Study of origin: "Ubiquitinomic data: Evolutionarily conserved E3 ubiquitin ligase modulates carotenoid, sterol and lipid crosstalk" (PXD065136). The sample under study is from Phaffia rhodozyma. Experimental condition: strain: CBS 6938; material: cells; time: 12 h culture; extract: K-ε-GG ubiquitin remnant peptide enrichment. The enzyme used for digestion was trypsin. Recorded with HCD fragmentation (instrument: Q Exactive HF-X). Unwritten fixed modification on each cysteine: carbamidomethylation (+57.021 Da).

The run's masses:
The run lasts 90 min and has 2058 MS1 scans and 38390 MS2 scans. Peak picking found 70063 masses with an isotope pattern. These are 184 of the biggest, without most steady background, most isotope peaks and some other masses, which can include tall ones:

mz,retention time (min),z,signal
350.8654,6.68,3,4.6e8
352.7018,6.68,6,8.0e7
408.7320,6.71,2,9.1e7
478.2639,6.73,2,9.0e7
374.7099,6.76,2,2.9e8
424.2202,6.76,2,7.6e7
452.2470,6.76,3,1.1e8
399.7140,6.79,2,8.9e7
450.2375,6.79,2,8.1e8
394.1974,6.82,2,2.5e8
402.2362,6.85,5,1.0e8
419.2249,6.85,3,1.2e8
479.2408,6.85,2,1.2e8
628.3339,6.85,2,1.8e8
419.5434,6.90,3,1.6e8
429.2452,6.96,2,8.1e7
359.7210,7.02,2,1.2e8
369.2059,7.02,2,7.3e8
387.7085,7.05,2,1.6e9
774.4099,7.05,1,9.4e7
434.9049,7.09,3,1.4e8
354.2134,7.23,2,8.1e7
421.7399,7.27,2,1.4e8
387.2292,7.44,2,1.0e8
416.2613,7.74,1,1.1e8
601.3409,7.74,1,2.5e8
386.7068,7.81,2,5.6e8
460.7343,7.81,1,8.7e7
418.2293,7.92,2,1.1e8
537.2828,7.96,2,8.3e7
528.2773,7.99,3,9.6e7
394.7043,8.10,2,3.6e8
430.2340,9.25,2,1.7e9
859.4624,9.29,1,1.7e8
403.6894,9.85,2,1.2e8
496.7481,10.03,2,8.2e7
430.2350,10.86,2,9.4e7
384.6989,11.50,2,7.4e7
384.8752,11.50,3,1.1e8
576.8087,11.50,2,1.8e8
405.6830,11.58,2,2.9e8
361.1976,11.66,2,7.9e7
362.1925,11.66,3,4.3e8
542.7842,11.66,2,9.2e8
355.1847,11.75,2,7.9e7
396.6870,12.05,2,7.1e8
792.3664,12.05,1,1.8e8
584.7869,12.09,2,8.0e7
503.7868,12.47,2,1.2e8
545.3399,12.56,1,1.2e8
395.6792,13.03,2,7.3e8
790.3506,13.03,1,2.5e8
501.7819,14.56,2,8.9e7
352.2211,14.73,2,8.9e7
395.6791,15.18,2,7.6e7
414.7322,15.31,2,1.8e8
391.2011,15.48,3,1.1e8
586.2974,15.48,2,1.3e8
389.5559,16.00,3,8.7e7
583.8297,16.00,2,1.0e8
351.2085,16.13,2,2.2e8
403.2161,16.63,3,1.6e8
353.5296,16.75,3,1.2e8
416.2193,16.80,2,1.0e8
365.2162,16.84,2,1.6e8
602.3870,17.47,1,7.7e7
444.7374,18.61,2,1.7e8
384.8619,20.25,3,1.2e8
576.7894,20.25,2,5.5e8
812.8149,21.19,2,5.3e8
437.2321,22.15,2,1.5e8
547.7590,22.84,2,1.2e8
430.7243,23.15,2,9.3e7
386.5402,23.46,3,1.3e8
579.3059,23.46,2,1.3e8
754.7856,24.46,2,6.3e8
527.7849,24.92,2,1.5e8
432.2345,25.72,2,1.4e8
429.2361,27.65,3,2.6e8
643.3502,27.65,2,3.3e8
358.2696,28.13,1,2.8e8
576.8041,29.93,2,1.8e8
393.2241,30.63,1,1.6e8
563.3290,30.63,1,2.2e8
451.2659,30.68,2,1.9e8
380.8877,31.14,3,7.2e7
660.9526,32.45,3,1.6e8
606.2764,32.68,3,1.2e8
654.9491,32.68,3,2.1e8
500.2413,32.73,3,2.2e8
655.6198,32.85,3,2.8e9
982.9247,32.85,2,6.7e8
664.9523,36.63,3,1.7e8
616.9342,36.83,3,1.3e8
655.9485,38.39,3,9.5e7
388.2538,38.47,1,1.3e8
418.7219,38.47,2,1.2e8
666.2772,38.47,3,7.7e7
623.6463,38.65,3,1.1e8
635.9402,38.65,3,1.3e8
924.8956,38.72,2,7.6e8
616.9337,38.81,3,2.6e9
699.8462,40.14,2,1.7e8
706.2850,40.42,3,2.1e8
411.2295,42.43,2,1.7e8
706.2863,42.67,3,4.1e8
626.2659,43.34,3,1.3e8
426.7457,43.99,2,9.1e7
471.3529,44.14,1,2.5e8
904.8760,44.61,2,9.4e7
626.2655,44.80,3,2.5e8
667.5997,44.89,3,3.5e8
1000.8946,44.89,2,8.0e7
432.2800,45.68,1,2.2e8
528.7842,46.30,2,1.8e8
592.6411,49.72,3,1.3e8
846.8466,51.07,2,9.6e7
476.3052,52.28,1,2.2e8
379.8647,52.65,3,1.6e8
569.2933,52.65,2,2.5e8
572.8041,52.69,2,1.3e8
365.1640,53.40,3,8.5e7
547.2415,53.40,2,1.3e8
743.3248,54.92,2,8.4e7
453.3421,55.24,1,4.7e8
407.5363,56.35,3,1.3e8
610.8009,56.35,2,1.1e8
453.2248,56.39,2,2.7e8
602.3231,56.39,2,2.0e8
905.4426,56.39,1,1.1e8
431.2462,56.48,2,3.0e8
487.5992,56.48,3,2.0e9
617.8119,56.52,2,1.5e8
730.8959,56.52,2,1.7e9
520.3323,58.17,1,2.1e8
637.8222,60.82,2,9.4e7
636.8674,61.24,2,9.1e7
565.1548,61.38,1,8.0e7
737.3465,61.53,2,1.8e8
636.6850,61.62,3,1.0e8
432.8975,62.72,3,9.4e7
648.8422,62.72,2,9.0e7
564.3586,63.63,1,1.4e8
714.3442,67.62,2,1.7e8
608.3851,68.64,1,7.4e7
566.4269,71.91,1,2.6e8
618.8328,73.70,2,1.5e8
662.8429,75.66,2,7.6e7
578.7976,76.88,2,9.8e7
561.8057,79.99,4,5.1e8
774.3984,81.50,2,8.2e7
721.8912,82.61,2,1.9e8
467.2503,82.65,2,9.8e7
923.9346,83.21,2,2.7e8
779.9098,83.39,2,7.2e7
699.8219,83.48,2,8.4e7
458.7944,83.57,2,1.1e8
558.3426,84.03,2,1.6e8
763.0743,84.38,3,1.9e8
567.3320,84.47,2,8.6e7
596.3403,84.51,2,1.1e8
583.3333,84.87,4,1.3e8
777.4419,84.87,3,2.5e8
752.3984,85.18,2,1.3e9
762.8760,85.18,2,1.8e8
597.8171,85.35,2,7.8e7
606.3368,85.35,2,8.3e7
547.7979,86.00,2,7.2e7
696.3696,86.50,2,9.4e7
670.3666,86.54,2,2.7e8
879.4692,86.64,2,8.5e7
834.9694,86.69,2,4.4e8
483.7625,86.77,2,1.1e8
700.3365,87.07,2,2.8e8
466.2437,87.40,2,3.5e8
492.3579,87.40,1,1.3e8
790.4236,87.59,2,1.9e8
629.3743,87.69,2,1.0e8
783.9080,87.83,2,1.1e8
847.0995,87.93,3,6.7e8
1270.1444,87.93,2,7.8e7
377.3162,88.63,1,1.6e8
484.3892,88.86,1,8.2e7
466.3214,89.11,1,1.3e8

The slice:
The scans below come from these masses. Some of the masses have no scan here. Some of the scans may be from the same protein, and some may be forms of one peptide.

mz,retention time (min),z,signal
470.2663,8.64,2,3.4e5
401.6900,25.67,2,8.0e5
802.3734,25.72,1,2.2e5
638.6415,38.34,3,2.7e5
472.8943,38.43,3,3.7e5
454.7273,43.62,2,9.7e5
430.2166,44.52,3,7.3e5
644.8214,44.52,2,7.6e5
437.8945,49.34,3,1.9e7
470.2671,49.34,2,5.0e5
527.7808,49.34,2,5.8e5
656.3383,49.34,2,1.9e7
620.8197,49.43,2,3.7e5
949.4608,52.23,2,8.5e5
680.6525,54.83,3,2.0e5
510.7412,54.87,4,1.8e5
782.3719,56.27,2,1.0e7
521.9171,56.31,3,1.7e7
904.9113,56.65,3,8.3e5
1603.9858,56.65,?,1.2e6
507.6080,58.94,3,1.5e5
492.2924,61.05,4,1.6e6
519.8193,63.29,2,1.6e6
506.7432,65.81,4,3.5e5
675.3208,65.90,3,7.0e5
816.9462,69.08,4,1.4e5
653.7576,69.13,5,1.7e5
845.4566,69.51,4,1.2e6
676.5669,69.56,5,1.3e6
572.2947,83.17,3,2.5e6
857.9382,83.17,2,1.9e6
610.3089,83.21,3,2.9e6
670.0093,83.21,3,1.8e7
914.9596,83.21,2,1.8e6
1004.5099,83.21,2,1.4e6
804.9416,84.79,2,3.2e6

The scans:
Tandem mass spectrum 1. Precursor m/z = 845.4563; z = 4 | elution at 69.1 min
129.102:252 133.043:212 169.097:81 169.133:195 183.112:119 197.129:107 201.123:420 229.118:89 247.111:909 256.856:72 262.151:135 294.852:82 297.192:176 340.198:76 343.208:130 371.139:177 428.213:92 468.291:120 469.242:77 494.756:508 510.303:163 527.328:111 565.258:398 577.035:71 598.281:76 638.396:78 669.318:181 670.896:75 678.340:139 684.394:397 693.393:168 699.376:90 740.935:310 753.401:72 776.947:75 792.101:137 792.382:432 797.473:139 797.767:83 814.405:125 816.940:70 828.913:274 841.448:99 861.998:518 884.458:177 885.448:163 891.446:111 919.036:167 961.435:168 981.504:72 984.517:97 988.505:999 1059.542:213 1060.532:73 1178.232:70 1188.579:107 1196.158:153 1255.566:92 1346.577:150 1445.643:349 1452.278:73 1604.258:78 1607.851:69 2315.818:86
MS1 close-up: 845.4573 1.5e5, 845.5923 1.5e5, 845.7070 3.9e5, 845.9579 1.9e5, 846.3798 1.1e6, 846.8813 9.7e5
Peptide: LGPK(+114.04)KPLPDAVHILEPK(+114.04)EEAPVNISSESR
Match confidence: leaning
Alternatives: LGPKK(+114.04)PLPDAVHILEPK(+114.04)EEAPVNISSESR [doubtful]
The peaks do not settle the modification site.
Source protein: 40S ribosomal protein S3 (A0A0F7SFI7, Phaffia rhodozyma)
Peaks accounted for (top candidate): 988.505: y9 | 861.998: b15^2 | 494.756: y9^2 | 792.382: y7 | 201.123: internal IS | 565.258: y5 | 684.394: b12^2 | 740.935: b13^2 | 828.913: y14^2 | 1059.542: y10 | 169.133: internal PV-CO | 669.318: internal PK(+114.04)EEA | 510.303: b4 | 1196.158: b20^2 | 678.340: y6 | 797.473: b14^2 | 262.151: y2 | 468.291: internal PK(+114.04)K | 183.112: internal IS-H2O | 891.446: y8 | 197.129: internal PV | 1188.579: y11 | 797.767: b20^3 | 169.097: internal AP | 638.396: b5 | 469.242: internal EPK(+114.04) | 340.198: internal PK(+114.04) | 598.281: internal EPK(+114.04)E

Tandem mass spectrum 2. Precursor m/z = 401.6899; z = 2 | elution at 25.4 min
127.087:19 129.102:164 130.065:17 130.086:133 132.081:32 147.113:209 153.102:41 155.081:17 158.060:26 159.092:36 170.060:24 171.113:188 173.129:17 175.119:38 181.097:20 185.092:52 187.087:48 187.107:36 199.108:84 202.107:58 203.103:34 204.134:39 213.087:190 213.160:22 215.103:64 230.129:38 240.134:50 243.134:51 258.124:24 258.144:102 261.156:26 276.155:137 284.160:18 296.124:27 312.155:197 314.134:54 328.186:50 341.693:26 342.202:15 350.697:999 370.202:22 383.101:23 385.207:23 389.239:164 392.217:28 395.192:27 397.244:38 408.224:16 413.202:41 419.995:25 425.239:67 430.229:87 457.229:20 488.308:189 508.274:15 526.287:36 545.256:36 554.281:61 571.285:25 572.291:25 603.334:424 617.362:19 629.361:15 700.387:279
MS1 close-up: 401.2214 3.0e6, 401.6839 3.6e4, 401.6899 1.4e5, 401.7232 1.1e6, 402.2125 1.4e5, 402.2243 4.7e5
Peptide: AWDPEGK
Match confidence: fairly confident
Source protein: 40S ribosomal protein S3 (A0A0F7SFI7, Phaffia rhodozyma)
Peaks accounted for: 147.113: y1 | 129.102: y1-H2O | 130.086: y1-NH3 | 430.229: y4 | 413.202: y4-NH3 | 204.134: y2 | 230.129: a2 | 545.256: y5 | 159.092: immonium W | 187.107: y2-NH3 | 258.124: b2
Probable co-eluting peptide: TPDVLEK, charge 2, m/z 401.22; its peaks: 199.108: b2 | 276.155: y2 | 314.134: b3 | 389.239: y3 | 488.308: y4 | 526.287: b5 | 603.334: y5 | 700.387: y6

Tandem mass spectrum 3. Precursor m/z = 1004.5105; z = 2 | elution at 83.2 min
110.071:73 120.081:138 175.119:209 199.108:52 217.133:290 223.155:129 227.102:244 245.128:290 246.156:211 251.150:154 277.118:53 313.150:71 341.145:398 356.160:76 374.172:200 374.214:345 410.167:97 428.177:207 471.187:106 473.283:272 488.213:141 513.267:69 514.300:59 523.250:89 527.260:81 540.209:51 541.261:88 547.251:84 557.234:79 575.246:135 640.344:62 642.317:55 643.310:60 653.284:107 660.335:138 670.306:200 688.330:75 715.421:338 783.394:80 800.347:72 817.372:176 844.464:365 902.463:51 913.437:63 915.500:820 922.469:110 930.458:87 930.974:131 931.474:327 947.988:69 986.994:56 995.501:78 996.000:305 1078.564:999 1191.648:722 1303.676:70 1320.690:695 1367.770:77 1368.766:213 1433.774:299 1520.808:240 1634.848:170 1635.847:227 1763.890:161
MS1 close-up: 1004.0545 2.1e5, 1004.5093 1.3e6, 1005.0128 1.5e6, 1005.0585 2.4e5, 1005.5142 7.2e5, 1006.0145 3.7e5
Peptide: FPENSLELYAEK(+114.04)VQAR
Match confidence: confident
Source protein: 40S ribosomal protein S3 (A0A0F7SFI7, Phaffia rhodozyma)
Peaks accounted for: 1078.564: y8 | 915.500: y7 | 1191.648: y9 | 1320.690: y10 | 341.145: internal PEN | 844.464: y6 | 374.214: y3 | 715.421: y5 | 996.000: precursor-NH3^2 | 1433.774: y11 | 245.128: b2 | 217.133: a2 | 473.283: y4 | 227.102: internal PE | 1520.808: y12 | 1635.847: y13+i | 246.156: y2 | 175.119: y1 | 428.177: internal PENS | 374.172: b3 | 670.306: internal PENSLE | 817.372: b7 | 1634.848: y13 | 1763.890: y14 | 488.213: b4 | 120.081: immonium F | 660.335: a6 | 575.246: b5 | 930.974: y15^2 | 922.469: y15-NH3^2 | 471.187: b4-NH3 | 541.261: internal PENSL | 930.458: b8 | 547.251: a5 | 557.234: b5-H2O | 995.501: precursor-H2O^2 | 356.160: b3-H2O | 688.330: b6 | 800.347: b7-NH3 | 913.437: b8-NH3 | 199.108: internal PE-CO | 902.463: a8

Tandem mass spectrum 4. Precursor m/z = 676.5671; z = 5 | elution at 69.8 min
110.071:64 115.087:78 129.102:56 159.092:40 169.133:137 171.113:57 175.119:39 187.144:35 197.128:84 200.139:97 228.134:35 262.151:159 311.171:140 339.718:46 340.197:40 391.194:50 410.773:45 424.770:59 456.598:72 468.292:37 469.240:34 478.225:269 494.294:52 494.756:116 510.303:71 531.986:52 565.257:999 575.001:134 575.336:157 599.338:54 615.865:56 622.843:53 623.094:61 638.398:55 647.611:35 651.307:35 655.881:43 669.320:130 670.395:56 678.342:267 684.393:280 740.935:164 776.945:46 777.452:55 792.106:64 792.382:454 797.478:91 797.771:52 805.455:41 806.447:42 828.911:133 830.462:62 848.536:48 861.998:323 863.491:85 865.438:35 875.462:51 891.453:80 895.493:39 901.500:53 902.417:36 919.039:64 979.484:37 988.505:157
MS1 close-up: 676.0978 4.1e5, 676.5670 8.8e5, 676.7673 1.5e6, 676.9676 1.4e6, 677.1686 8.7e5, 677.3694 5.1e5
Peptide: LGPK(+114.04)KPLPDAVHILEPK(+114.04)EEAPVNISSESR
Match confidence: leaning
Alternatives: LGPKK(+114.04)PLPDAVHILEPK(+114.04)EEAPVNISSESR [doubtful]
The peaks do not settle the modification site.
Source protein: 40S ribosomal protein S3 (A0A0F7SFI7, Phaffia rhodozyma)
Peaks accounted for (top candidate): 565.257: y5 | 792.382: y7 | 861.998: b15^2 | 684.393: b12^2 | 478.225: y4 | 678.342: y6 | 740.935: b13^2 | 262.151: y2 | 575.336: b15^3+i | 988.505: y9 | 311.171: internal PVN | 169.133: internal PV-CO | 575.001: b15^3 | 828.911: y14^2 | 669.320: internal PK(+114.04)EEA | 494.756: y9^2 | 200.139: internal NI-CO | 797.478: b14^2 | 197.128: internal PV | 891.453: y8 | 456.598: b12^3 | 510.303: b4 | 110.071: immonium H | 424.770: b7^2 | 171.113: b2 | 615.865: b11^2 | 638.398: b5 | 531.986: b14^3 | 494.294: b13^3 | 797.771: b20^3 | 391.194: y3 | 848.536: b7 | 340.197: internal PK(+114.04) | 175.119: y1 | 468.292: internal PK(+114.04)K | 228.134: internal NI | 469.240: internal EPK(+114.04)

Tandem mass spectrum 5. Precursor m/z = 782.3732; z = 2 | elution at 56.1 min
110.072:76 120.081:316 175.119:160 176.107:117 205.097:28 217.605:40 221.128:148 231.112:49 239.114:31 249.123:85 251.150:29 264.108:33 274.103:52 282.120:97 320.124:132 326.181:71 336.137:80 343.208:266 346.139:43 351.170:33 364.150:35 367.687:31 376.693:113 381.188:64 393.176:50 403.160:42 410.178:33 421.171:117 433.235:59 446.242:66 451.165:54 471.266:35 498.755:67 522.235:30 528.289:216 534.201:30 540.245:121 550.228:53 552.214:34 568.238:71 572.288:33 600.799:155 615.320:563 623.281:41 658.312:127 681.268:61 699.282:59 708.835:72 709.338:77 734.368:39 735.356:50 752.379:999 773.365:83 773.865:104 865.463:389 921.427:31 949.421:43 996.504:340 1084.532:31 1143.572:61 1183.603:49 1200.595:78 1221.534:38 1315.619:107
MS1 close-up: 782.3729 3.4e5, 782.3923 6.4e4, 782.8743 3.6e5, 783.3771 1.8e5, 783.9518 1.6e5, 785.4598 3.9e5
Peptide: FTDGFMIHSGQPAR
Match confidence: confident
Source protein: 40S ribosomal protein S3 (A0A0F7SFI7, Phaffia rhodozyma)
Peaks accounted for: 752.379: y7 | 615.320: y6 | 865.463: y8 | 996.504: y9 | 120.081: immonium F | 343.208: y3 | 528.289: y5 | 175.119: y1 | 600.799: y11^2 | 221.128: a2 | 320.124: internal DGF | 658.312: y12^2 | 540.245: a5 | 421.171: b4 | 376.693: y7^2 | 1315.619: y12 | 773.865: precursor-NH3^2 | 282.120: internal HSG | 249.123: b2 | 773.365: precursor-H2O^2 | 336.137: internal GFM | 1200.595: y11 | 709.338: y13^2+i | 110.072: immonium H | 708.835: y13^2 | 568.238: b5 | 326.181: y3-NH3 | 498.755: y9^2 | 1143.572: y10 | 681.268: b6-H2O | 699.282: b6 | 433.235: y8^2 | 451.165: internal DGFM | 550.228: b5-H2O | 274.103: internal TDG | 735.356: y7-NH3 | 393.176: a4 | 231.112: b2-H2O | 346.139: b3-H2O | 949.421: b8 | 403.160: b4-H2O | 734.368: y7-H2O | 1221.534: b11 | 471.266: y4 | 364.150: b3 | 572.288: y10^2 | 410.178: internal HSGQ | 264.108: internal HSG-H2O | 367.687: y7-H2O^2 | 921.427: a8 | 251.150: internal IH | 205.097: internal GF

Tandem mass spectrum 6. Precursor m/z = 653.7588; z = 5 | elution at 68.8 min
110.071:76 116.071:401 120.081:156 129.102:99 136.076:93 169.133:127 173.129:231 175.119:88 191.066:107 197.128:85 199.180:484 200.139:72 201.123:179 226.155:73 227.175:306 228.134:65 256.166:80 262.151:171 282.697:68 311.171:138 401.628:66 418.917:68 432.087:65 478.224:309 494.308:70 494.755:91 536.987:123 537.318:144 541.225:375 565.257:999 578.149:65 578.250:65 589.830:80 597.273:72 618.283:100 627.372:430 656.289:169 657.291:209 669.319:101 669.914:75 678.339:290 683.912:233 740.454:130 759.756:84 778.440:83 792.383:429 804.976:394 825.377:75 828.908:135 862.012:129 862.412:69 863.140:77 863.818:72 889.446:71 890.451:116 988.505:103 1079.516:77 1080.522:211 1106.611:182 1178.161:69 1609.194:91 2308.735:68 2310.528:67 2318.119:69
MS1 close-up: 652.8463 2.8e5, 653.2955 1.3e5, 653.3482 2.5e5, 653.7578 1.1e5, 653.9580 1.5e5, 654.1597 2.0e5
Peptide: LGPKKPLPDAVHILEPK(+114.04)EEAPVNISSESR
Match confidence: fairly confident
Source protein: 40S ribosomal protein S3 (A0A0F7SFI7, Phaffia rhodozyma)
Peaks accounted for: 565.257: y5 | 199.180: internal IL-CO | 627.372: b12^2 | 792.383: y7 | 804.976: b15^2 | 478.224: y4 | 227.175: internal IL | 678.339: y6 | 683.912: b13^2 | 173.129: internal IS-CO | 201.123: internal IS | 262.151: y2 | 537.318: b15^3+i | 311.171: internal PVN | 828.908: y14^2 | 740.454: b14^2 | 169.133: internal PV-CO | 536.987: b15^3 | 988.505: y9 | 669.319: internal PK(+114.04)EEA | 494.755: y9^2 | 175.119: y1 | 197.128: internal PV | 759.756: b20^3 | 863.140: b23^3 | 110.071: immonium H | 226.155: internal PK | 200.139: internal NI-CO | 228.134: internal NI

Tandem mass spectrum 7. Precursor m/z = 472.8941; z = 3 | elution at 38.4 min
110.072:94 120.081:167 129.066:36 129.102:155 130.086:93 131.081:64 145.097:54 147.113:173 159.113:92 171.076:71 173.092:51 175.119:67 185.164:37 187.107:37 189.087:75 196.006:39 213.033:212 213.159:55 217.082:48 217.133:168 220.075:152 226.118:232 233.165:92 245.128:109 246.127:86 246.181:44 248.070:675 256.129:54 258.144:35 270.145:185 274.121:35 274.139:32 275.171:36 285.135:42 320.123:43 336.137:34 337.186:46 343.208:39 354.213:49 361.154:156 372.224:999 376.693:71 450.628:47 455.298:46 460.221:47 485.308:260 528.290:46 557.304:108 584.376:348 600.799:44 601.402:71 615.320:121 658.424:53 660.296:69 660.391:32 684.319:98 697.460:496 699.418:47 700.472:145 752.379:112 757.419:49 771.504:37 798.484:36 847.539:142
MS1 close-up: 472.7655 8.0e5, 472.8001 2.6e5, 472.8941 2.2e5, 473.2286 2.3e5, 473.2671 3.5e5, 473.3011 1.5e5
Relative to scan 5, this peptide measures about 147.07 Da lighter. Recurring here: that scan's y1, y3, y5, y6, y7, y7^2 and y11^2. Shifted by that mass: scan 5's b3 to 217.082 (b2 here).
Peptide: TDGFMIHSGQPAR
Match confidence: fairly confident
Source protein: 40S ribosomal protein S3 (A0A0F7SFI7, Phaffia rhodozyma)
Peaks accounted for: 120.081: immonium F | 615.320: y6 | 752.379: y7 | 110.072: immonium H | 189.087: a2 | 376.693: y7^2 | 175.119: y1 | 217.082: b2 | 528.290: y5 | 600.799: y11^2 | 343.208: y3

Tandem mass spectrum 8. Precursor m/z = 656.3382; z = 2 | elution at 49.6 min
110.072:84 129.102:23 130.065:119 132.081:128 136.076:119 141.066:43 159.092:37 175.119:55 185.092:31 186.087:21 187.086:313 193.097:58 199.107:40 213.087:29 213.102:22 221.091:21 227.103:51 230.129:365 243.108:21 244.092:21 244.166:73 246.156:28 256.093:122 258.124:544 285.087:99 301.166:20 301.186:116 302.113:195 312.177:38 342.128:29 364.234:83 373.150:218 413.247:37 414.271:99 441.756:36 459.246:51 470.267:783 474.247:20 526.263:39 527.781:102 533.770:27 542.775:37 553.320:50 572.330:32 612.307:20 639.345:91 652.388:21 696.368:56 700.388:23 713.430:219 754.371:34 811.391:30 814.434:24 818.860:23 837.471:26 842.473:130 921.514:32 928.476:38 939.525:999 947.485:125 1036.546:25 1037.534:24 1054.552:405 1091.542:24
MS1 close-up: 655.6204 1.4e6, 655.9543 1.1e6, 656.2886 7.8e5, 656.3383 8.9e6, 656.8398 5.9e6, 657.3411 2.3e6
Relative to scan 2, this peptide measures about 509.30 Da heavier. The peaks in common include that scan's b2. Moved by the same mass: scan 2's y2 to 713.430 (y6 here), y4 to 939.525 (y8 here), y5 to 1054.552 (y9 here).
Peptide: AWDPEGK(+114.04)LGPK
Match confidence: confident
Source protein: 40S ribosomal protein S3 (A0A0F7SFI7, Phaffia rhodozyma)
Peaks accounted for: 939.525: y8 | 470.267: y8^2 | 258.124: b2 | 1054.552: y9 | 230.129: a2 | 713.430: y6 | 373.150: b3 | 302.113: internal WD | 842.473: y7 | 301.186: y3 | 527.781: y9^2 | 414.271: y4 | 639.345: internal PEGK(+114.04)L | 244.166: y2 | 696.368: internal PEGK(+114.04)LG | 227.103: internal PE | 199.107: internal PE-CO | 526.263: internal PEGK(+114.04) | 159.092: immonium W | 921.514: y8-H2O | 185.092: internal DP-CO | 213.087: internal DP | 342.128: internal DPE | 1036.546: y9-H2O | 1037.534: y9-NH3 | 129.102: y1-H2O | 612.307: y10-NH3^2
Probable co-eluting peptide: GGAGSGGGSCYGCGQVGHLAR, charge 3, m/z 655.62; its peaks: 175.119: y1 | 186.087: b3 | 243.108: b4 | 246.156: y2 | 553.320: y5 | 652.388: y6 | 837.471: y8

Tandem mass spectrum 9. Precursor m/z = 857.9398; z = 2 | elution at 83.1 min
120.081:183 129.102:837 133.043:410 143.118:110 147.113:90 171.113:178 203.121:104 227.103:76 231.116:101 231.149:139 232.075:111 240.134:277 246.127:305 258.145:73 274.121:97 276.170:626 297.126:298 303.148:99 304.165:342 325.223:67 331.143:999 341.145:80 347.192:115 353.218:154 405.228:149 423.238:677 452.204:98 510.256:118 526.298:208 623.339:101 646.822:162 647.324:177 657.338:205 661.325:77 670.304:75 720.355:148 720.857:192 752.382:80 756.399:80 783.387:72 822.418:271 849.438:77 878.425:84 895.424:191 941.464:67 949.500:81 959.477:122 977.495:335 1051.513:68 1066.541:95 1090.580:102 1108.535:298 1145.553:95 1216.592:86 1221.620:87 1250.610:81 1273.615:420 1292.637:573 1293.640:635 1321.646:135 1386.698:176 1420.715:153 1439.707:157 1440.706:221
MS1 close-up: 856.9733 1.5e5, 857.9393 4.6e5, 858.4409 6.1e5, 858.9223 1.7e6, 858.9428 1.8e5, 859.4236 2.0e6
Peptide: FKFPENSLELYAEK
Match confidence: confident
Source protein: 40S ribosomal protein S3 (A0A0F7SFI7, Phaffia rhodozyma)
Peaks accounted for: 129.102: y1-H2O | 423.238: b3 | 1293.640: y11+i | 276.170: b2 | 1292.637: y11 | 1440.706: b12+i | 120.081: immonium F | 647.324: y11^2+i | 646.822: y11^2 | 1439.707: b12 | 405.228: b3-H2O | 510.256: y4 | 347.192: y3 | 623.339: y5 | 1066.541: y9 | 147.113: y1 | 752.382: y6 | 341.145: internal PEN | 670.304: internal PENSLE | 258.145: y2-H2O

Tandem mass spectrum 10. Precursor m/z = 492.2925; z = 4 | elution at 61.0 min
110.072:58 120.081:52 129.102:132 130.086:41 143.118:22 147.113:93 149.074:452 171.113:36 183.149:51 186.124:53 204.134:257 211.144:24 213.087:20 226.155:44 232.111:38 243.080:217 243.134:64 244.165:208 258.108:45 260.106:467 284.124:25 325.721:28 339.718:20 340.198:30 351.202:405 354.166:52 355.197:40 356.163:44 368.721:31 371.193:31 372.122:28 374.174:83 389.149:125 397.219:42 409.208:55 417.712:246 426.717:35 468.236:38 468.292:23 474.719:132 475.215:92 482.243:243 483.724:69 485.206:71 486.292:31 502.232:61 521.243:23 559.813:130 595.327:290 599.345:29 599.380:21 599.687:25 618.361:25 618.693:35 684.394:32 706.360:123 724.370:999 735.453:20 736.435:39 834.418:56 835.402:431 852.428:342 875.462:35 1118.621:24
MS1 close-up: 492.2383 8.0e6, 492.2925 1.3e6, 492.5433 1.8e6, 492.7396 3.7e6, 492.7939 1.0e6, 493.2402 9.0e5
Peptide: LGPK(+114.04)KPLPDAVHILEPK
Match confidence: tentative
Alternatives: LGPKK(+114.04)PLPDAVHILEPK [doubtful]
The peaks do not settle the modification site.
Source protein: 40S ribosomal protein S3 (A0A0F7SFI7, Phaffia rhodozyma)
Peaks accounted for (top candidate): 244.165: y2 | 129.102: y1-H2O | 559.813: y10^2 | 147.113: y1 | 110.072: immonium H | 226.155: y2-H2O | 130.086: y1-NH3 | 355.197: y3-H2O | 736.435: y6 | 171.113: b2 | 618.693: y16^3+i | 684.394: b12^2 | 368.721: y6^2 | 486.292: y4 | 618.361: y16^3 | 1118.621: y10 | 143.118: a2 | 599.380: y5 | 735.453: b6
Probable co-eluting peptide: MQELMFGK, charge 2, m/z 492.24; its peaks: 204.134: y2 | 260.106: b2 | 351.202: y3 | 389.149: b3 | 482.243: y4 | 502.232: b4 | 595.327: y5 | 724.370: y6 | 852.428: y7

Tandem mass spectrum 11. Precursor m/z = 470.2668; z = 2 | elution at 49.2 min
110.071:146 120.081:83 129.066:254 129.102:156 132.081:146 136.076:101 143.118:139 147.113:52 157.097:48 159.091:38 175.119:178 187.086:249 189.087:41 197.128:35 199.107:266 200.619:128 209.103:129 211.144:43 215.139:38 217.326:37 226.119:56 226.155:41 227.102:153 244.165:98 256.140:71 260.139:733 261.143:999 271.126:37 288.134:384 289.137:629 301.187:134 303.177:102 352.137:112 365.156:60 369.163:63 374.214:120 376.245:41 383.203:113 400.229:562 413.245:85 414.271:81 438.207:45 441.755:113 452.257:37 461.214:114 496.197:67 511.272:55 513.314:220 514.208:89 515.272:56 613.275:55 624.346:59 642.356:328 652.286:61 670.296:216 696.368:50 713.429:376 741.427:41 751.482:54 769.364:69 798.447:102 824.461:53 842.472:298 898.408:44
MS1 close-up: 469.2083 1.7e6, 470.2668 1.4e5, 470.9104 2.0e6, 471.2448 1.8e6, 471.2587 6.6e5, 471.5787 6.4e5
Relative to scan 8, this peptide measures about 372.14 Da lighter. The two peak together, so the shorter may have broken off the longer in the ion source. Recurring here: that scan's y2, y3, y4, y6 and y7.
Peptide: PEGK(+114.04)LGPK
Match confidence: confident
Source protein: 40S ribosomal protein S3 (A0A0F7SFI7, Phaffia rhodozyma)
Peaks accounted for: 713.429: y6 | 842.472: y7 | 199.107: a2 | 129.102: y1-H2O | 227.102: b2 | 301.187: y3 | 244.165: y2 | 414.271: y4 | 824.461: y7-H2O | 147.113: y1 | 696.368: b6 | 226.155: y2-H2O

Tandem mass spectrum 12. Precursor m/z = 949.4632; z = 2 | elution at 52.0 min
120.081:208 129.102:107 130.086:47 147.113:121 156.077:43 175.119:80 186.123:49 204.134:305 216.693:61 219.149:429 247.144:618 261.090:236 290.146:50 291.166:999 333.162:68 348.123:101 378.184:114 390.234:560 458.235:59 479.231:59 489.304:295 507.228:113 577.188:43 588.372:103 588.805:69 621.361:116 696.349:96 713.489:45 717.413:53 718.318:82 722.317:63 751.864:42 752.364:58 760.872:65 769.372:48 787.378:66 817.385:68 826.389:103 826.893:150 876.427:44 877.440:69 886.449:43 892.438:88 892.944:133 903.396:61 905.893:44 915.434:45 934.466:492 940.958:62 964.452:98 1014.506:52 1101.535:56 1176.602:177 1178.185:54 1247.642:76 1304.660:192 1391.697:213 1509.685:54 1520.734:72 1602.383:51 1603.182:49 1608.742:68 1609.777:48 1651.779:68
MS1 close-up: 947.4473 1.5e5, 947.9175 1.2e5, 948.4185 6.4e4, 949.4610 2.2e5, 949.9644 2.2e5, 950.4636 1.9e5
Peptide: FVMESGAK(+114.04)GCEVVVSGK
Match confidence: confident
Source protein: 40S ribosomal protein S3 (A0A0F7SFI7, Phaffia rhodozyma)
Peaks accounted for: 291.166: y3 | 247.144: b2 | 390.234: y4 | 934.466: y9 | 219.149: a2 | 204.134: y2 | 489.304: y5 | 261.090: internal ME | 1391.697: y13 | 120.081: immonium F | 1304.660: y12 | 1176.602: y10 | 826.893: y15^2+i | 147.113: y1 | 378.184: b3 | 507.228: b4 | 129.102: y1-H2O | 588.372: y6 | 826.389: y15^2 | 348.123: internal MES | 964.452: b8 | 696.349: y13^2 | 1247.642: y11 | 1520.734: y14 | 588.805: y10^2 | 877.440: y8 | 1651.779: y15 | 817.385: y15-H2O^2 | 760.872: y14^2 | 722.317: b7 | 458.235: internal SGAK(+114.04) | 479.231: a4 | 752.364: y14-NH3^2 | 717.413: y7 | 186.123: y2-H2O | 130.086: y1-NH3 | 751.864: y14-H2O^2

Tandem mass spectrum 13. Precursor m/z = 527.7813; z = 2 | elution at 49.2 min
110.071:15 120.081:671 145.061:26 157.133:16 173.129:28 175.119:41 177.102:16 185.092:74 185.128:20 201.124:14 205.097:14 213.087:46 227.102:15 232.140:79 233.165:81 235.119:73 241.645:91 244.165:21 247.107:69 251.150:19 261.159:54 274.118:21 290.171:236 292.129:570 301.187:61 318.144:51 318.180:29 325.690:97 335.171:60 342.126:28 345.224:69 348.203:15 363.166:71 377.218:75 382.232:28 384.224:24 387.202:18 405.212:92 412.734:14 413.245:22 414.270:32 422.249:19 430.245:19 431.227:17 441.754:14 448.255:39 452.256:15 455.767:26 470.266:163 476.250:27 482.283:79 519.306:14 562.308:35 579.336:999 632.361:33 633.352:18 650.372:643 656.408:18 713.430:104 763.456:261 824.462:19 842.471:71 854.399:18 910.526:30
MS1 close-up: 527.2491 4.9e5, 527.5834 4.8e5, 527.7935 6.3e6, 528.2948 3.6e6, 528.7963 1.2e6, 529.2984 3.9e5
Compared with scan 11, the neutral mass is about 115.03 Da heavier. The two peak together, so the shorter may have broken off the longer in the ion source. Shared peaks include scan 11's y2, y3, y4, y6 and y7. Moved by the same mass: that scan's b2 to 342.126 (b3 here).
Peptide: DPEGK(+114.04)LGPK
Match confidence: fairly confident
Source protein: 40S ribosomal protein S3 (A0A0F7SFI7, Phaffia rhodozyma)
Peaks accounted for: 470.266: y8^2 | 713.430: y6 | 185.092: a2 | 842.471: y7 | 301.187: y3 | 213.087: b2 | 414.270: y4 | 342.126: b3 | 244.165: y2 | 824.462: y7-H2O | 656.408: y5 | 412.734: y7-H2O^2

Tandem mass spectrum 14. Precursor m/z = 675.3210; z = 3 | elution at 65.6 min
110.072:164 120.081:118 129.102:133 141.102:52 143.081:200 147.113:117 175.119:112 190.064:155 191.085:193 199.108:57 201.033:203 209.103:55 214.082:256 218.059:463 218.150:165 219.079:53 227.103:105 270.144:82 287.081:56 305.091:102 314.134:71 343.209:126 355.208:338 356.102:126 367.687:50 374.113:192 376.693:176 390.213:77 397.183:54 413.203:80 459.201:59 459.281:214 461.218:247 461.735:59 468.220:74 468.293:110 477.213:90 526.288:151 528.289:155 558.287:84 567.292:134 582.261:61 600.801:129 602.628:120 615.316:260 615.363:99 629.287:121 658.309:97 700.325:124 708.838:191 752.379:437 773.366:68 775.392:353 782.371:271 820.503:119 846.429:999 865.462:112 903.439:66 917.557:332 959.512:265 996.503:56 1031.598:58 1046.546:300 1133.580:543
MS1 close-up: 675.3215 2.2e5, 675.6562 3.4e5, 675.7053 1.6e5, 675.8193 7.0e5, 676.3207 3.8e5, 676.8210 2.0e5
Compared with scan 5, the neutral mass is about 460.21 Da heavier. The peaks in common include scan 5's y6, y7, y7^2, y8, y9, y11^2, y12^2 and y13^2.
Peptide: SMK(+114.04)FTDGFMIHSGQPAR
Match confidence: confident
Source protein: 40S ribosomal protein S3 (A0A0F7SFI7, Phaffia rhodozyma)
Peaks accounted for: 752.379: y7 | 782.371: y14^2 | 615.316: y6 | 461.218: b3 | 191.085: a2 | 708.838: y13^2 | 376.693: y7^2 | 110.072: immonium H | 528.289: y5 | 600.801: y11^2 | 343.209: y3 | 700.325: y13-NH3^2 | 602.628: y15^3 | 120.081: immonium F | 865.462: y8 | 175.119: y1 | 658.309: y12^2 | 773.366: y14-H2O^2 | 903.439: y15^2 | 996.503: y9 | 219.079: b2 | 367.687: y7-H2O^2
Probable co-eluting peptide: GCSSIACFLHAK, charge 2, m/z 675.82; its peaks: 147.113: y1 | 218.059: b2 | 218.150: y2 | 305.091: b3 | 355.208: y3 | 468.293: y4 | 615.363: y5 | 775.392: y6 | 846.429: y7 | 959.512: y8 | 1046.546: y9 | 1133.580: y10

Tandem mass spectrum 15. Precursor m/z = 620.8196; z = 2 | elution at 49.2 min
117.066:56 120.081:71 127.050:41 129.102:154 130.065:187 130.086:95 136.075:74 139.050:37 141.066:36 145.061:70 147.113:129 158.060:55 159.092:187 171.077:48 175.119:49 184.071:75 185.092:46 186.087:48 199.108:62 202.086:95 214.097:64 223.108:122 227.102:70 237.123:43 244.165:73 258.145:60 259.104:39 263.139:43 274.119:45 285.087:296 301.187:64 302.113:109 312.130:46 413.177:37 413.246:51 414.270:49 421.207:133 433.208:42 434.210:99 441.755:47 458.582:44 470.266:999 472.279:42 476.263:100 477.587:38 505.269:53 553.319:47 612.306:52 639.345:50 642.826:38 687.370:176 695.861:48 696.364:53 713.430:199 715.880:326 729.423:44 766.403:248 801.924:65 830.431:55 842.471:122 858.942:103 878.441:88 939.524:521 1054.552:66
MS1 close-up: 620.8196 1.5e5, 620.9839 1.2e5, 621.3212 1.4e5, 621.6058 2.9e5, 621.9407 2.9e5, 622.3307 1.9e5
Compared with scan 8, this peptide measures about 71.04 Da lighter. Shared peaks include that scan's y2, y3, y4, y6, y7, y8, y8^2 and y9. Moved by the same mass: scan 8's b3 to 302.113 (b2 here).
Peptide: WDPEGK(+114.04)LGPK
Match confidence: confident
Source protein: 40S ribosomal protein S3 (A0A0F7SFI7, Phaffia rhodozyma)
Peaks accounted for: 470.266: y8^2 | 939.524: y8 | 713.430: y6 | 159.092: immonium W | 129.102: y1-H2O | 147.113: y1 | 842.471: y7 | 302.113: b2 | 130.086: y1-NH3 | 244.165: y2 | 227.102: internal PE | 1054.552: y9 | 301.187: y3 | 199.108: internal PE-CO | 696.364: internal PEGK(+114.04)LG | 612.306: precursor-NH3^2 | 639.345: internal PEGK(+114.04)L | 414.270: y4 | 274.119: a2

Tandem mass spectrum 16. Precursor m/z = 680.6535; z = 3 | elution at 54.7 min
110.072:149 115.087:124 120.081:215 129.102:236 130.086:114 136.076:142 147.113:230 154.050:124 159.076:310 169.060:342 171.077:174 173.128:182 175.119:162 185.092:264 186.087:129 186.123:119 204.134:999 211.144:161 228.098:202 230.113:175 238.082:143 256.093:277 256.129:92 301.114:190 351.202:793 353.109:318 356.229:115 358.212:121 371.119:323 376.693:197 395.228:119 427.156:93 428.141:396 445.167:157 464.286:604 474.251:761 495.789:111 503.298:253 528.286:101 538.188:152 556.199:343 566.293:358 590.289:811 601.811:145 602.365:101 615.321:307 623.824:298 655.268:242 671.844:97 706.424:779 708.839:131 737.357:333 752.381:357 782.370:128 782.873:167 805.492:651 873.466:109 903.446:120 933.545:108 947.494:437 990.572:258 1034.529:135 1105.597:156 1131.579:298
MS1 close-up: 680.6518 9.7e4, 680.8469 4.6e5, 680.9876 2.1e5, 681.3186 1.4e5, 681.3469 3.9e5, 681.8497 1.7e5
Compared with scan 14, this peptide measures about 16.00 Da heavier. The peaks in common include scan 14's y1, y5, y6, y7, y7^2, y13^2, y14^2 and y15^2.
Peptide: SM(+15.99)K(+114.04)FTDGFMIHSGQPAR
Match confidence: fairly confident
Source protein: 40S ribosomal protein S3 (A0A0F7SFI7, Phaffia rhodozyma)
Peaks accounted for: 752.381: y7 | 615.321: y6 | 120.081: immonium F | 376.693: y7^2 | 171.077: b2-CH4SO | 782.873: y14^2+i | 175.119: y1 | 110.072: immonium H | 708.839: y13^2 | 782.370: y14^2 | 903.446: y15^2 | 528.286: y5

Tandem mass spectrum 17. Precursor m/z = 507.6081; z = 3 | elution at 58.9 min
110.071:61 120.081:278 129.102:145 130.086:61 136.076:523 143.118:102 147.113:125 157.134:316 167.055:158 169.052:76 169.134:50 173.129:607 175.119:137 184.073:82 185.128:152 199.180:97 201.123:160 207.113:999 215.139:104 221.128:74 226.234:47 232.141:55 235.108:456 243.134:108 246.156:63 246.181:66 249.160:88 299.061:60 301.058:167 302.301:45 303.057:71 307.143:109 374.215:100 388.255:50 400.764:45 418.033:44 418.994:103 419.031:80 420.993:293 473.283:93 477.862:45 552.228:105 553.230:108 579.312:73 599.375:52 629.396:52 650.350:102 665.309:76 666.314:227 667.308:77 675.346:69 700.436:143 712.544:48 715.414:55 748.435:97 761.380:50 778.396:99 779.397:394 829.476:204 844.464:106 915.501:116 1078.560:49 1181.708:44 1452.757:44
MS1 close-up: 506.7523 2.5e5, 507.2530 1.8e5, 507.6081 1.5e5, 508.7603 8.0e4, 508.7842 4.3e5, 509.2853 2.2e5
Relative to scan 3, this peptide measures about 487.20 Da lighter. The peaks in common include scan 3's y1, y2, y3, y4, y5, y6, y7 and y8. Shifted by that mass: that scan's b6 to 201.123 (b2 here).
Peptide: SLELYAEK(+114.04)VQAR
Match confidence: confident
Source protein: 40S ribosomal protein S3 (A0A0F7SFI7, Phaffia rhodozyma)
Peaks accounted for: 173.129: a2 | 136.076: immonium Y | 201.123: b2 | 175.119: y1 | 915.501: y7 | 844.464: y6 | 374.215: y3 | 473.283: y4 | 246.156: y2 | 715.414: y5 | 1078.560: y8

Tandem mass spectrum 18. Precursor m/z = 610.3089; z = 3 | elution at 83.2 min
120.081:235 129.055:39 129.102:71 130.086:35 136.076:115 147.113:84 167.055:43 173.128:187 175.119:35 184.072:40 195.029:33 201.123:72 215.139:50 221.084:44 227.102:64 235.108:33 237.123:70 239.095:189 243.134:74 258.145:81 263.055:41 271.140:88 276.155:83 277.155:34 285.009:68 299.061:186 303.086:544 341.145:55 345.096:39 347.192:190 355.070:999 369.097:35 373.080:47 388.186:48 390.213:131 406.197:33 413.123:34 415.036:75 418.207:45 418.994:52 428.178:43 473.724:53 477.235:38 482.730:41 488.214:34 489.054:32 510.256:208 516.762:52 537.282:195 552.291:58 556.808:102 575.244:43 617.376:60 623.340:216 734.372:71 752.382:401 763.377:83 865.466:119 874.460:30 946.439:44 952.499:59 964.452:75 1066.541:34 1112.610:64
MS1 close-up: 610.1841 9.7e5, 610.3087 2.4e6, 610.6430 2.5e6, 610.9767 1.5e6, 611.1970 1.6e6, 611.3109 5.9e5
Against scan 9, this peptide measures about 114.04 Da heavier. Recurring here: that scan's y1, y3, y4, y5, y6 and y9. Moved by the same mass: that scan's b2 to 390.213, b3 to 537.282.
Peptide: FK(+114.04)FPENSLELYAEK
Match confidence: confident
Source protein: 40S ribosomal protein S3 (A0A0F7SFI7, Phaffia rhodozyma)
Peaks accounted for: 752.382: y6 | 120.081: immonium F | 623.340: y5 | 510.256: y4 | 537.282: b3 | 347.192: y3 | 390.213: b2 | 865.466: y7 | 136.076: immonium Y | 147.113: y1 | 276.155: y2 | 763.377: b5 | 258.145: y2-H2O | 964.452: b7 | 129.102: y1-H2O | 734.372: y6-H2O | 952.499: y8 | 341.145: internal PEN | 473.724: b7-H2O^2 | 388.186: internal ELY-H2O | 946.439: b7-H2O | 428.178: internal PENS | 482.730: b7^2 | 477.235: internal ELYA | 130.086: y1-NH3 | 1066.541: y9 | 488.214: internal FPEN | 406.197: internal ELY

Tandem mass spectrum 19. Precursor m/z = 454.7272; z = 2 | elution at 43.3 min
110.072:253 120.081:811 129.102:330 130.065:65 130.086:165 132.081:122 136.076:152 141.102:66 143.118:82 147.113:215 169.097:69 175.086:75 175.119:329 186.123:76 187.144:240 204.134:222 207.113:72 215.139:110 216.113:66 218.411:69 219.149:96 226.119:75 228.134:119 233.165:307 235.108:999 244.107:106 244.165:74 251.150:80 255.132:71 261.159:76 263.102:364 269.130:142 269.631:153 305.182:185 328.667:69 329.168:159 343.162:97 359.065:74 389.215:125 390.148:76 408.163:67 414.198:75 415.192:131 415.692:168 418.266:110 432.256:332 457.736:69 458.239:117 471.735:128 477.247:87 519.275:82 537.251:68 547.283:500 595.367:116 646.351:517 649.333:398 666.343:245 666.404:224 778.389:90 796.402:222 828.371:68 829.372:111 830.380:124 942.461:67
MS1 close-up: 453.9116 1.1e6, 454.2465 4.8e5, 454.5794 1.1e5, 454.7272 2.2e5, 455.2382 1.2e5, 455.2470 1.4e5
Peptide: DFVDSAVR
Match confidence: leaning
Source protein: 40S ribosomal protein S3 (A0A0F7SFI7, Phaffia rhodozyma), if the peptide is right
Peaks accounted for: 235.108: a2 | 120.081: immonium F | 646.351: y6 | 547.283: y5 | 263.102: b2 | 432.256: y4 | 175.119: y1
Probable co-eluting peptide: HRNEFSGILTGK, charge 3, m/z 453.58; its peaks: 147.113: y1 | 204.134: y2 | 305.182: y3 | 418.266: y4 | 537.251: b4 | 828.371: b7

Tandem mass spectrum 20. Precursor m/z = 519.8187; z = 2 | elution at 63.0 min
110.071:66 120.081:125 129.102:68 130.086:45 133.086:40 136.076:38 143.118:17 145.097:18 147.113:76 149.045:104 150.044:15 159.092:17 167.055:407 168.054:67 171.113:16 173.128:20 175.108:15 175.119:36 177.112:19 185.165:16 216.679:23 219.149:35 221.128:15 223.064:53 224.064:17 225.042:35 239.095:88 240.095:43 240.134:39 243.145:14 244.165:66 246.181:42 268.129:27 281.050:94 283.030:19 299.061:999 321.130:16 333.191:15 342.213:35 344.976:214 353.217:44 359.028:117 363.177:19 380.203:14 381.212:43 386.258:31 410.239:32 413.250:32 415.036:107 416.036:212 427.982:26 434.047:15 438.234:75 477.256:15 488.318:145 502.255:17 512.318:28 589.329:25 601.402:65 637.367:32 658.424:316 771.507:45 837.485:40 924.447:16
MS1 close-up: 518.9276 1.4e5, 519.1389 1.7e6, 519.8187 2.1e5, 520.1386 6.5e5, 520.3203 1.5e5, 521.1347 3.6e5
Peptide: (-17.03)-QGVLGIK(+114.04)VK
Match confidence: confident
Source protein: 40S ribosomal protein S3 (A0A0F7SFI7, Phaffia rhodozyma)
Peaks accounted for: 658.424: y5 | 488.318: y3 | 147.113: y1 | 438.234: b5 | 129.102: y1-H2O | 601.402: y4 | 771.507: y6 | 130.086: y1-NH3 | 353.217: a4 | 381.212: b4 | 246.181: y2 | 240.134: a3 | 413.250: internal GIK(+114.04) | 410.239: a5 | 386.258: y6^2 | 512.318: internal GIK(+114.04)V | 268.129: b3

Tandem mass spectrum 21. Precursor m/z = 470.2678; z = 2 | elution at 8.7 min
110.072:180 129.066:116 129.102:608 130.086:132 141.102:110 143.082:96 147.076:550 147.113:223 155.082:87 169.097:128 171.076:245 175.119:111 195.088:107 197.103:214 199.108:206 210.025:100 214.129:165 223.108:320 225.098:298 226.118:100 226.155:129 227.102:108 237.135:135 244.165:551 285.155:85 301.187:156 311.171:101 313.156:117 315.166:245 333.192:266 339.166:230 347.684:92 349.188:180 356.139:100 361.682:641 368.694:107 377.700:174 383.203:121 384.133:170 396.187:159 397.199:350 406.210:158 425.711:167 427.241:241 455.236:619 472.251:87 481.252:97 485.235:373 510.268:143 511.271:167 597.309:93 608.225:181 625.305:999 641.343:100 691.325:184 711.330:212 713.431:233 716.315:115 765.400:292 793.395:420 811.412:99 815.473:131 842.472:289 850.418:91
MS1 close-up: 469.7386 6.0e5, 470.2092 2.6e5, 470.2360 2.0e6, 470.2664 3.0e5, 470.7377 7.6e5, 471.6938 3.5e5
The same precursor as scan 11, but 40 min earlier. The peaks in common include that scan's b2, y1, y2, y3, y6 and y7.
Peptide: PEGK(+114.04)LGPK
Match confidence: leaning
Source protein: 40S ribosomal protein S3 (A0A0F7SFI7, Phaffia rhodozyma), if the peptide is right
Peaks accounted for: 129.102: y1-H2O | 244.165: y2 | 842.472: y7 | 713.431: y6 | 147.113: y1 | 199.108: a2 | 301.187: y3 | 130.086: y1-NH3 | 226.155: y2-H2O | 227.102: b2 | 311.171: b5-H2O^2

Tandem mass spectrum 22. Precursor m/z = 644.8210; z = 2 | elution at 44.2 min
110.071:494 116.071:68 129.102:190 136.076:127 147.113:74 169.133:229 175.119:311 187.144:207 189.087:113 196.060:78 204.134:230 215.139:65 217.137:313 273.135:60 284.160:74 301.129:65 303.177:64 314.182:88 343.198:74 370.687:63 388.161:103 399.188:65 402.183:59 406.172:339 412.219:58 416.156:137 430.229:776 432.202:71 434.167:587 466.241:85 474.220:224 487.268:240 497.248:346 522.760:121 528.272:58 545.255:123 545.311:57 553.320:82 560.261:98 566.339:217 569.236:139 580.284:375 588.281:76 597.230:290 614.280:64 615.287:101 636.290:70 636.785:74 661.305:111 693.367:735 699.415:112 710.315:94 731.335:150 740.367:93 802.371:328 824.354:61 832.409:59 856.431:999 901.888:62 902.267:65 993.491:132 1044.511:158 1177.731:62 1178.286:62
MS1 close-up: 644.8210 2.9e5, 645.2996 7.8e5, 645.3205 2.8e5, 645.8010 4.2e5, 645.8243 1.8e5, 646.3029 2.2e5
Compared with scan 2, this peptide measures about 486.26 Da heavier. The peaks in common include that scan's y1, y2, y4 and y5.
Peptide: IMK(+114.04)AWDPEGK
Match confidence: confident
Source protein: 40S ribosomal protein S3 (A0A0F7SFI7, Phaffia rhodozyma)
Peaks accounted for: 430.229: y4 | 802.371: y7 | 217.137: a2 | 487.268: b3 | 204.134: y2 | 129.102: y1-H2O | 1044.511: y8 | 731.335: y6 | 545.255: y5 | 522.760: y8^2 | 615.287: internal K(+114.04)AWD | 588.281: y9^2 | 147.113: y1 | 273.135: y5^2 | 412.219: y4-H2O

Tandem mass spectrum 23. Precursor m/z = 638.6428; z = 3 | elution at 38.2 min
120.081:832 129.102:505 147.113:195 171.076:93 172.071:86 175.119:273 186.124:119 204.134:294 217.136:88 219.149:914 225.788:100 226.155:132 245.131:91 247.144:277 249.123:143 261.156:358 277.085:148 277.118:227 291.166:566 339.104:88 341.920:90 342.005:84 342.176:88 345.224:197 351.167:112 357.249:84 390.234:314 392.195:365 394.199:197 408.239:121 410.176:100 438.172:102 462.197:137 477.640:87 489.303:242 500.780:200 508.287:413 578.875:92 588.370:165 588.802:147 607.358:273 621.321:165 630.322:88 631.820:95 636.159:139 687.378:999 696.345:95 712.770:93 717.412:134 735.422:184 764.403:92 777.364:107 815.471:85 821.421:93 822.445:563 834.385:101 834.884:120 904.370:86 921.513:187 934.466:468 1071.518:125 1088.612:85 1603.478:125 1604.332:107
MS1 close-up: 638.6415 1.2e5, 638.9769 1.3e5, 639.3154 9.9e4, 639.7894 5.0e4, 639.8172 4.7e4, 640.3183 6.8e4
Relative to scan 12, this peptide measures about 15.99 Da heavier. Recurring here: that scan's y3, y4, y5, y6, y7, y9, y10^2 and y13^2. Shifted by that mass, divided by the ion's charge: scan 12's y15^2 to 834.385.
Peptide: FVM(+15.99)ESGAK(+114.04)GCEVVVSGK
Match confidence: confident
Source protein: 40S ribosomal protein S3 (A0A0F7SFI7, Phaffia rhodozyma)
Peaks accounted for: 219.149: a2 | 120.081: immonium F | 291.166: y3 | 129.102: y1-H2O | 934.466: y9 | 390.234: y4 | 204.134: y2 | 247.144: b2 | 489.303: y5 | 147.113: y1 | 588.370: y6 | 588.802: y10^2 | 717.412: y7 | 834.884: y15^2+i | 186.124: y2-H2O | 834.385: y15^2 | 696.345: y13^2

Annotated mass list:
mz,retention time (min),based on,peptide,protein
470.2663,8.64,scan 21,PEGK(+114.04)LGPK (uncertain),"40S ribosomal protein S3 (A0A0F7SFI7), if the peptide is right"
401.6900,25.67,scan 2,AWDPEGK,40S ribosomal protein S3 (A0A0F7SFI7)
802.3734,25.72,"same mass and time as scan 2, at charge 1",AWDPEGK,40S ribosomal protein S3 (A0A0F7SFI7)
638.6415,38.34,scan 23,FVM(+15.99)ESGAK(+114.04)GCEVVVSGK,40S ribosomal protein S3 (A0A0F7SFI7)
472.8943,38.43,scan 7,TDGFMIHSGQPAR,40S ribosomal protein S3 (A0A0F7SFI7)
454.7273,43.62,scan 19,DFVDSAVR (uncertain),"40S ribosomal protein S3 (A0A0F7SFI7), if the peptide is right"
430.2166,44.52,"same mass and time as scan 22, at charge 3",IMK(+114.04)AWDPEGK,40S ribosomal protein S3 (A0A0F7SFI7)
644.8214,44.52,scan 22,IMK(+114.04)AWDPEGK,40S ribosomal protein S3 (A0A0F7SFI7)
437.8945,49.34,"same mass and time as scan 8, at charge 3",AWDPEGK(+114.04)LGPK,40S ribosomal protein S3 (A0A0F7SFI7)
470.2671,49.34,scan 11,PEGK(+114.04)LGPK,40S ribosomal protein S3 (A0A0F7SFI7)
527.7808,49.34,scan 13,DPEGK(+114.04)LGPK,40S ribosomal protein S3 (A0A0F7SFI7)
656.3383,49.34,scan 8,AWDPEGK(+114.04)LGPK,40S ribosomal protein S3 (A0A0F7SFI7)
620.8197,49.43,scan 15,WDPEGK(+114.04)LGPK,40S ribosomal protein S3 (A0A0F7SFI7)
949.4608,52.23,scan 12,FVMESGAK(+114.04)GCEVVVSGK,40S ribosomal protein S3 (A0A0F7SFI7)
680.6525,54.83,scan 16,SM(+15.99)K(+114.04)FTDGFMIHSGQPAR,40S ribosomal protein S3 (A0A0F7SFI7)
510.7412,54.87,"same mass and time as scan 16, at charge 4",SM(+15.99)K(+114.04)FTDGFMIHSGQPAR,40S ribosomal protein S3 (A0A0F7SFI7)
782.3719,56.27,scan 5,FTDGFMIHSGQPAR,40S ribosomal protein S3 (A0A0F7SFI7)
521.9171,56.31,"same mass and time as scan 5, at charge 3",FTDGFMIHSGQPAR,40S ribosomal protein S3 (A0A0F7SFI7)
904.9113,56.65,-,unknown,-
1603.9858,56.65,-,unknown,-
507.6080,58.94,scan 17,SLELYAEK(+114.04)VQAR,40S ribosomal protein S3 (A0A0F7SFI7)
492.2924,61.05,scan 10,LGPK(+114.04)KPLPDAVHILEPK (site uncertain),40S ribosomal protein S3 (A0A0F7SFI7)
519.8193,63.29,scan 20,(-17.03)-QGVLGIK(+114.04)VK,40S ribosomal protein S3 (A0A0F7SFI7)
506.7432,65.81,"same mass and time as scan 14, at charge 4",SMK(+114.04)FTDGFMIHSGQPAR,40S ribosomal protein S3 (A0A0F7SFI7)
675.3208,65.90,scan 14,SMK(+114.04)FTDGFMIHSGQPAR,40S ribosomal protein S3 (A0A0F7SFI7)
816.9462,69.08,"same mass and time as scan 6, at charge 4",LGPKKPLPDAVHILEPK(+114.04)EEAPVNISSESR,40S ribosomal protein S3 (A0A0F7SFI7)
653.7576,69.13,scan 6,LGPKKPLPDAVHILEPK(+114.04)EEAPVNISSESR,40S ribosomal protein S3 (A0A0F7SFI7)
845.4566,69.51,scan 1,LGPK(+114.04)KPLPDAVHILEPK(+114.04)EEAPVNISSESR (site uncertain),40S ribosomal protein S3 (A0A0F7SFI7)
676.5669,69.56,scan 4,LGPK(+114.04)KPLPDAVHILEPK(+114.04)EEAPVNISSESR (site uncertain),40S ribosomal protein S3 (A0A0F7SFI7)
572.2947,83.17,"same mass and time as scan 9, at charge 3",FKFPENSLELYAEK,40S ribosomal protein S3 (A0A0F7SFI7)
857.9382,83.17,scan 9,FKFPENSLELYAEK,40S ribosomal protein S3 (A0A0F7SFI7)
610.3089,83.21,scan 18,FK(+114.04)FPENSLELYAEK,40S ribosomal protein S3 (A0A0F7SFI7)
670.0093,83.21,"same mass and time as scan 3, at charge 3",FPENSLELYAEK(+114.04)VQAR,40S ribosomal protein S3 (A0A0F7SFI7)
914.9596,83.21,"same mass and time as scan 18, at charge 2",FK(+114.04)FPENSLELYAEK,40S ribosomal protein S3 (A0A0F7SFI7)
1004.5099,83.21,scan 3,FPENSLELYAEK(+114.04)VQAR,40S ribosomal protein S3 (A0A0F7SFI7)
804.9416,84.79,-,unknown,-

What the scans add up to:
- Scans 1, 2, 3, 4, 5, 6, 7, 8, 9, 10, 11, 12, 13, 14, 15, 16, 17, 18, 20, 22 and 23: 16 peptides of 40S ribosomal protein S3 (A0A0F7SFI7, Phaffia rhodozyma). These scans cover residues 81-98, 129-145, 153-169 and 183-230 of its 267 residues. Scans 19 and 21 may belong here too.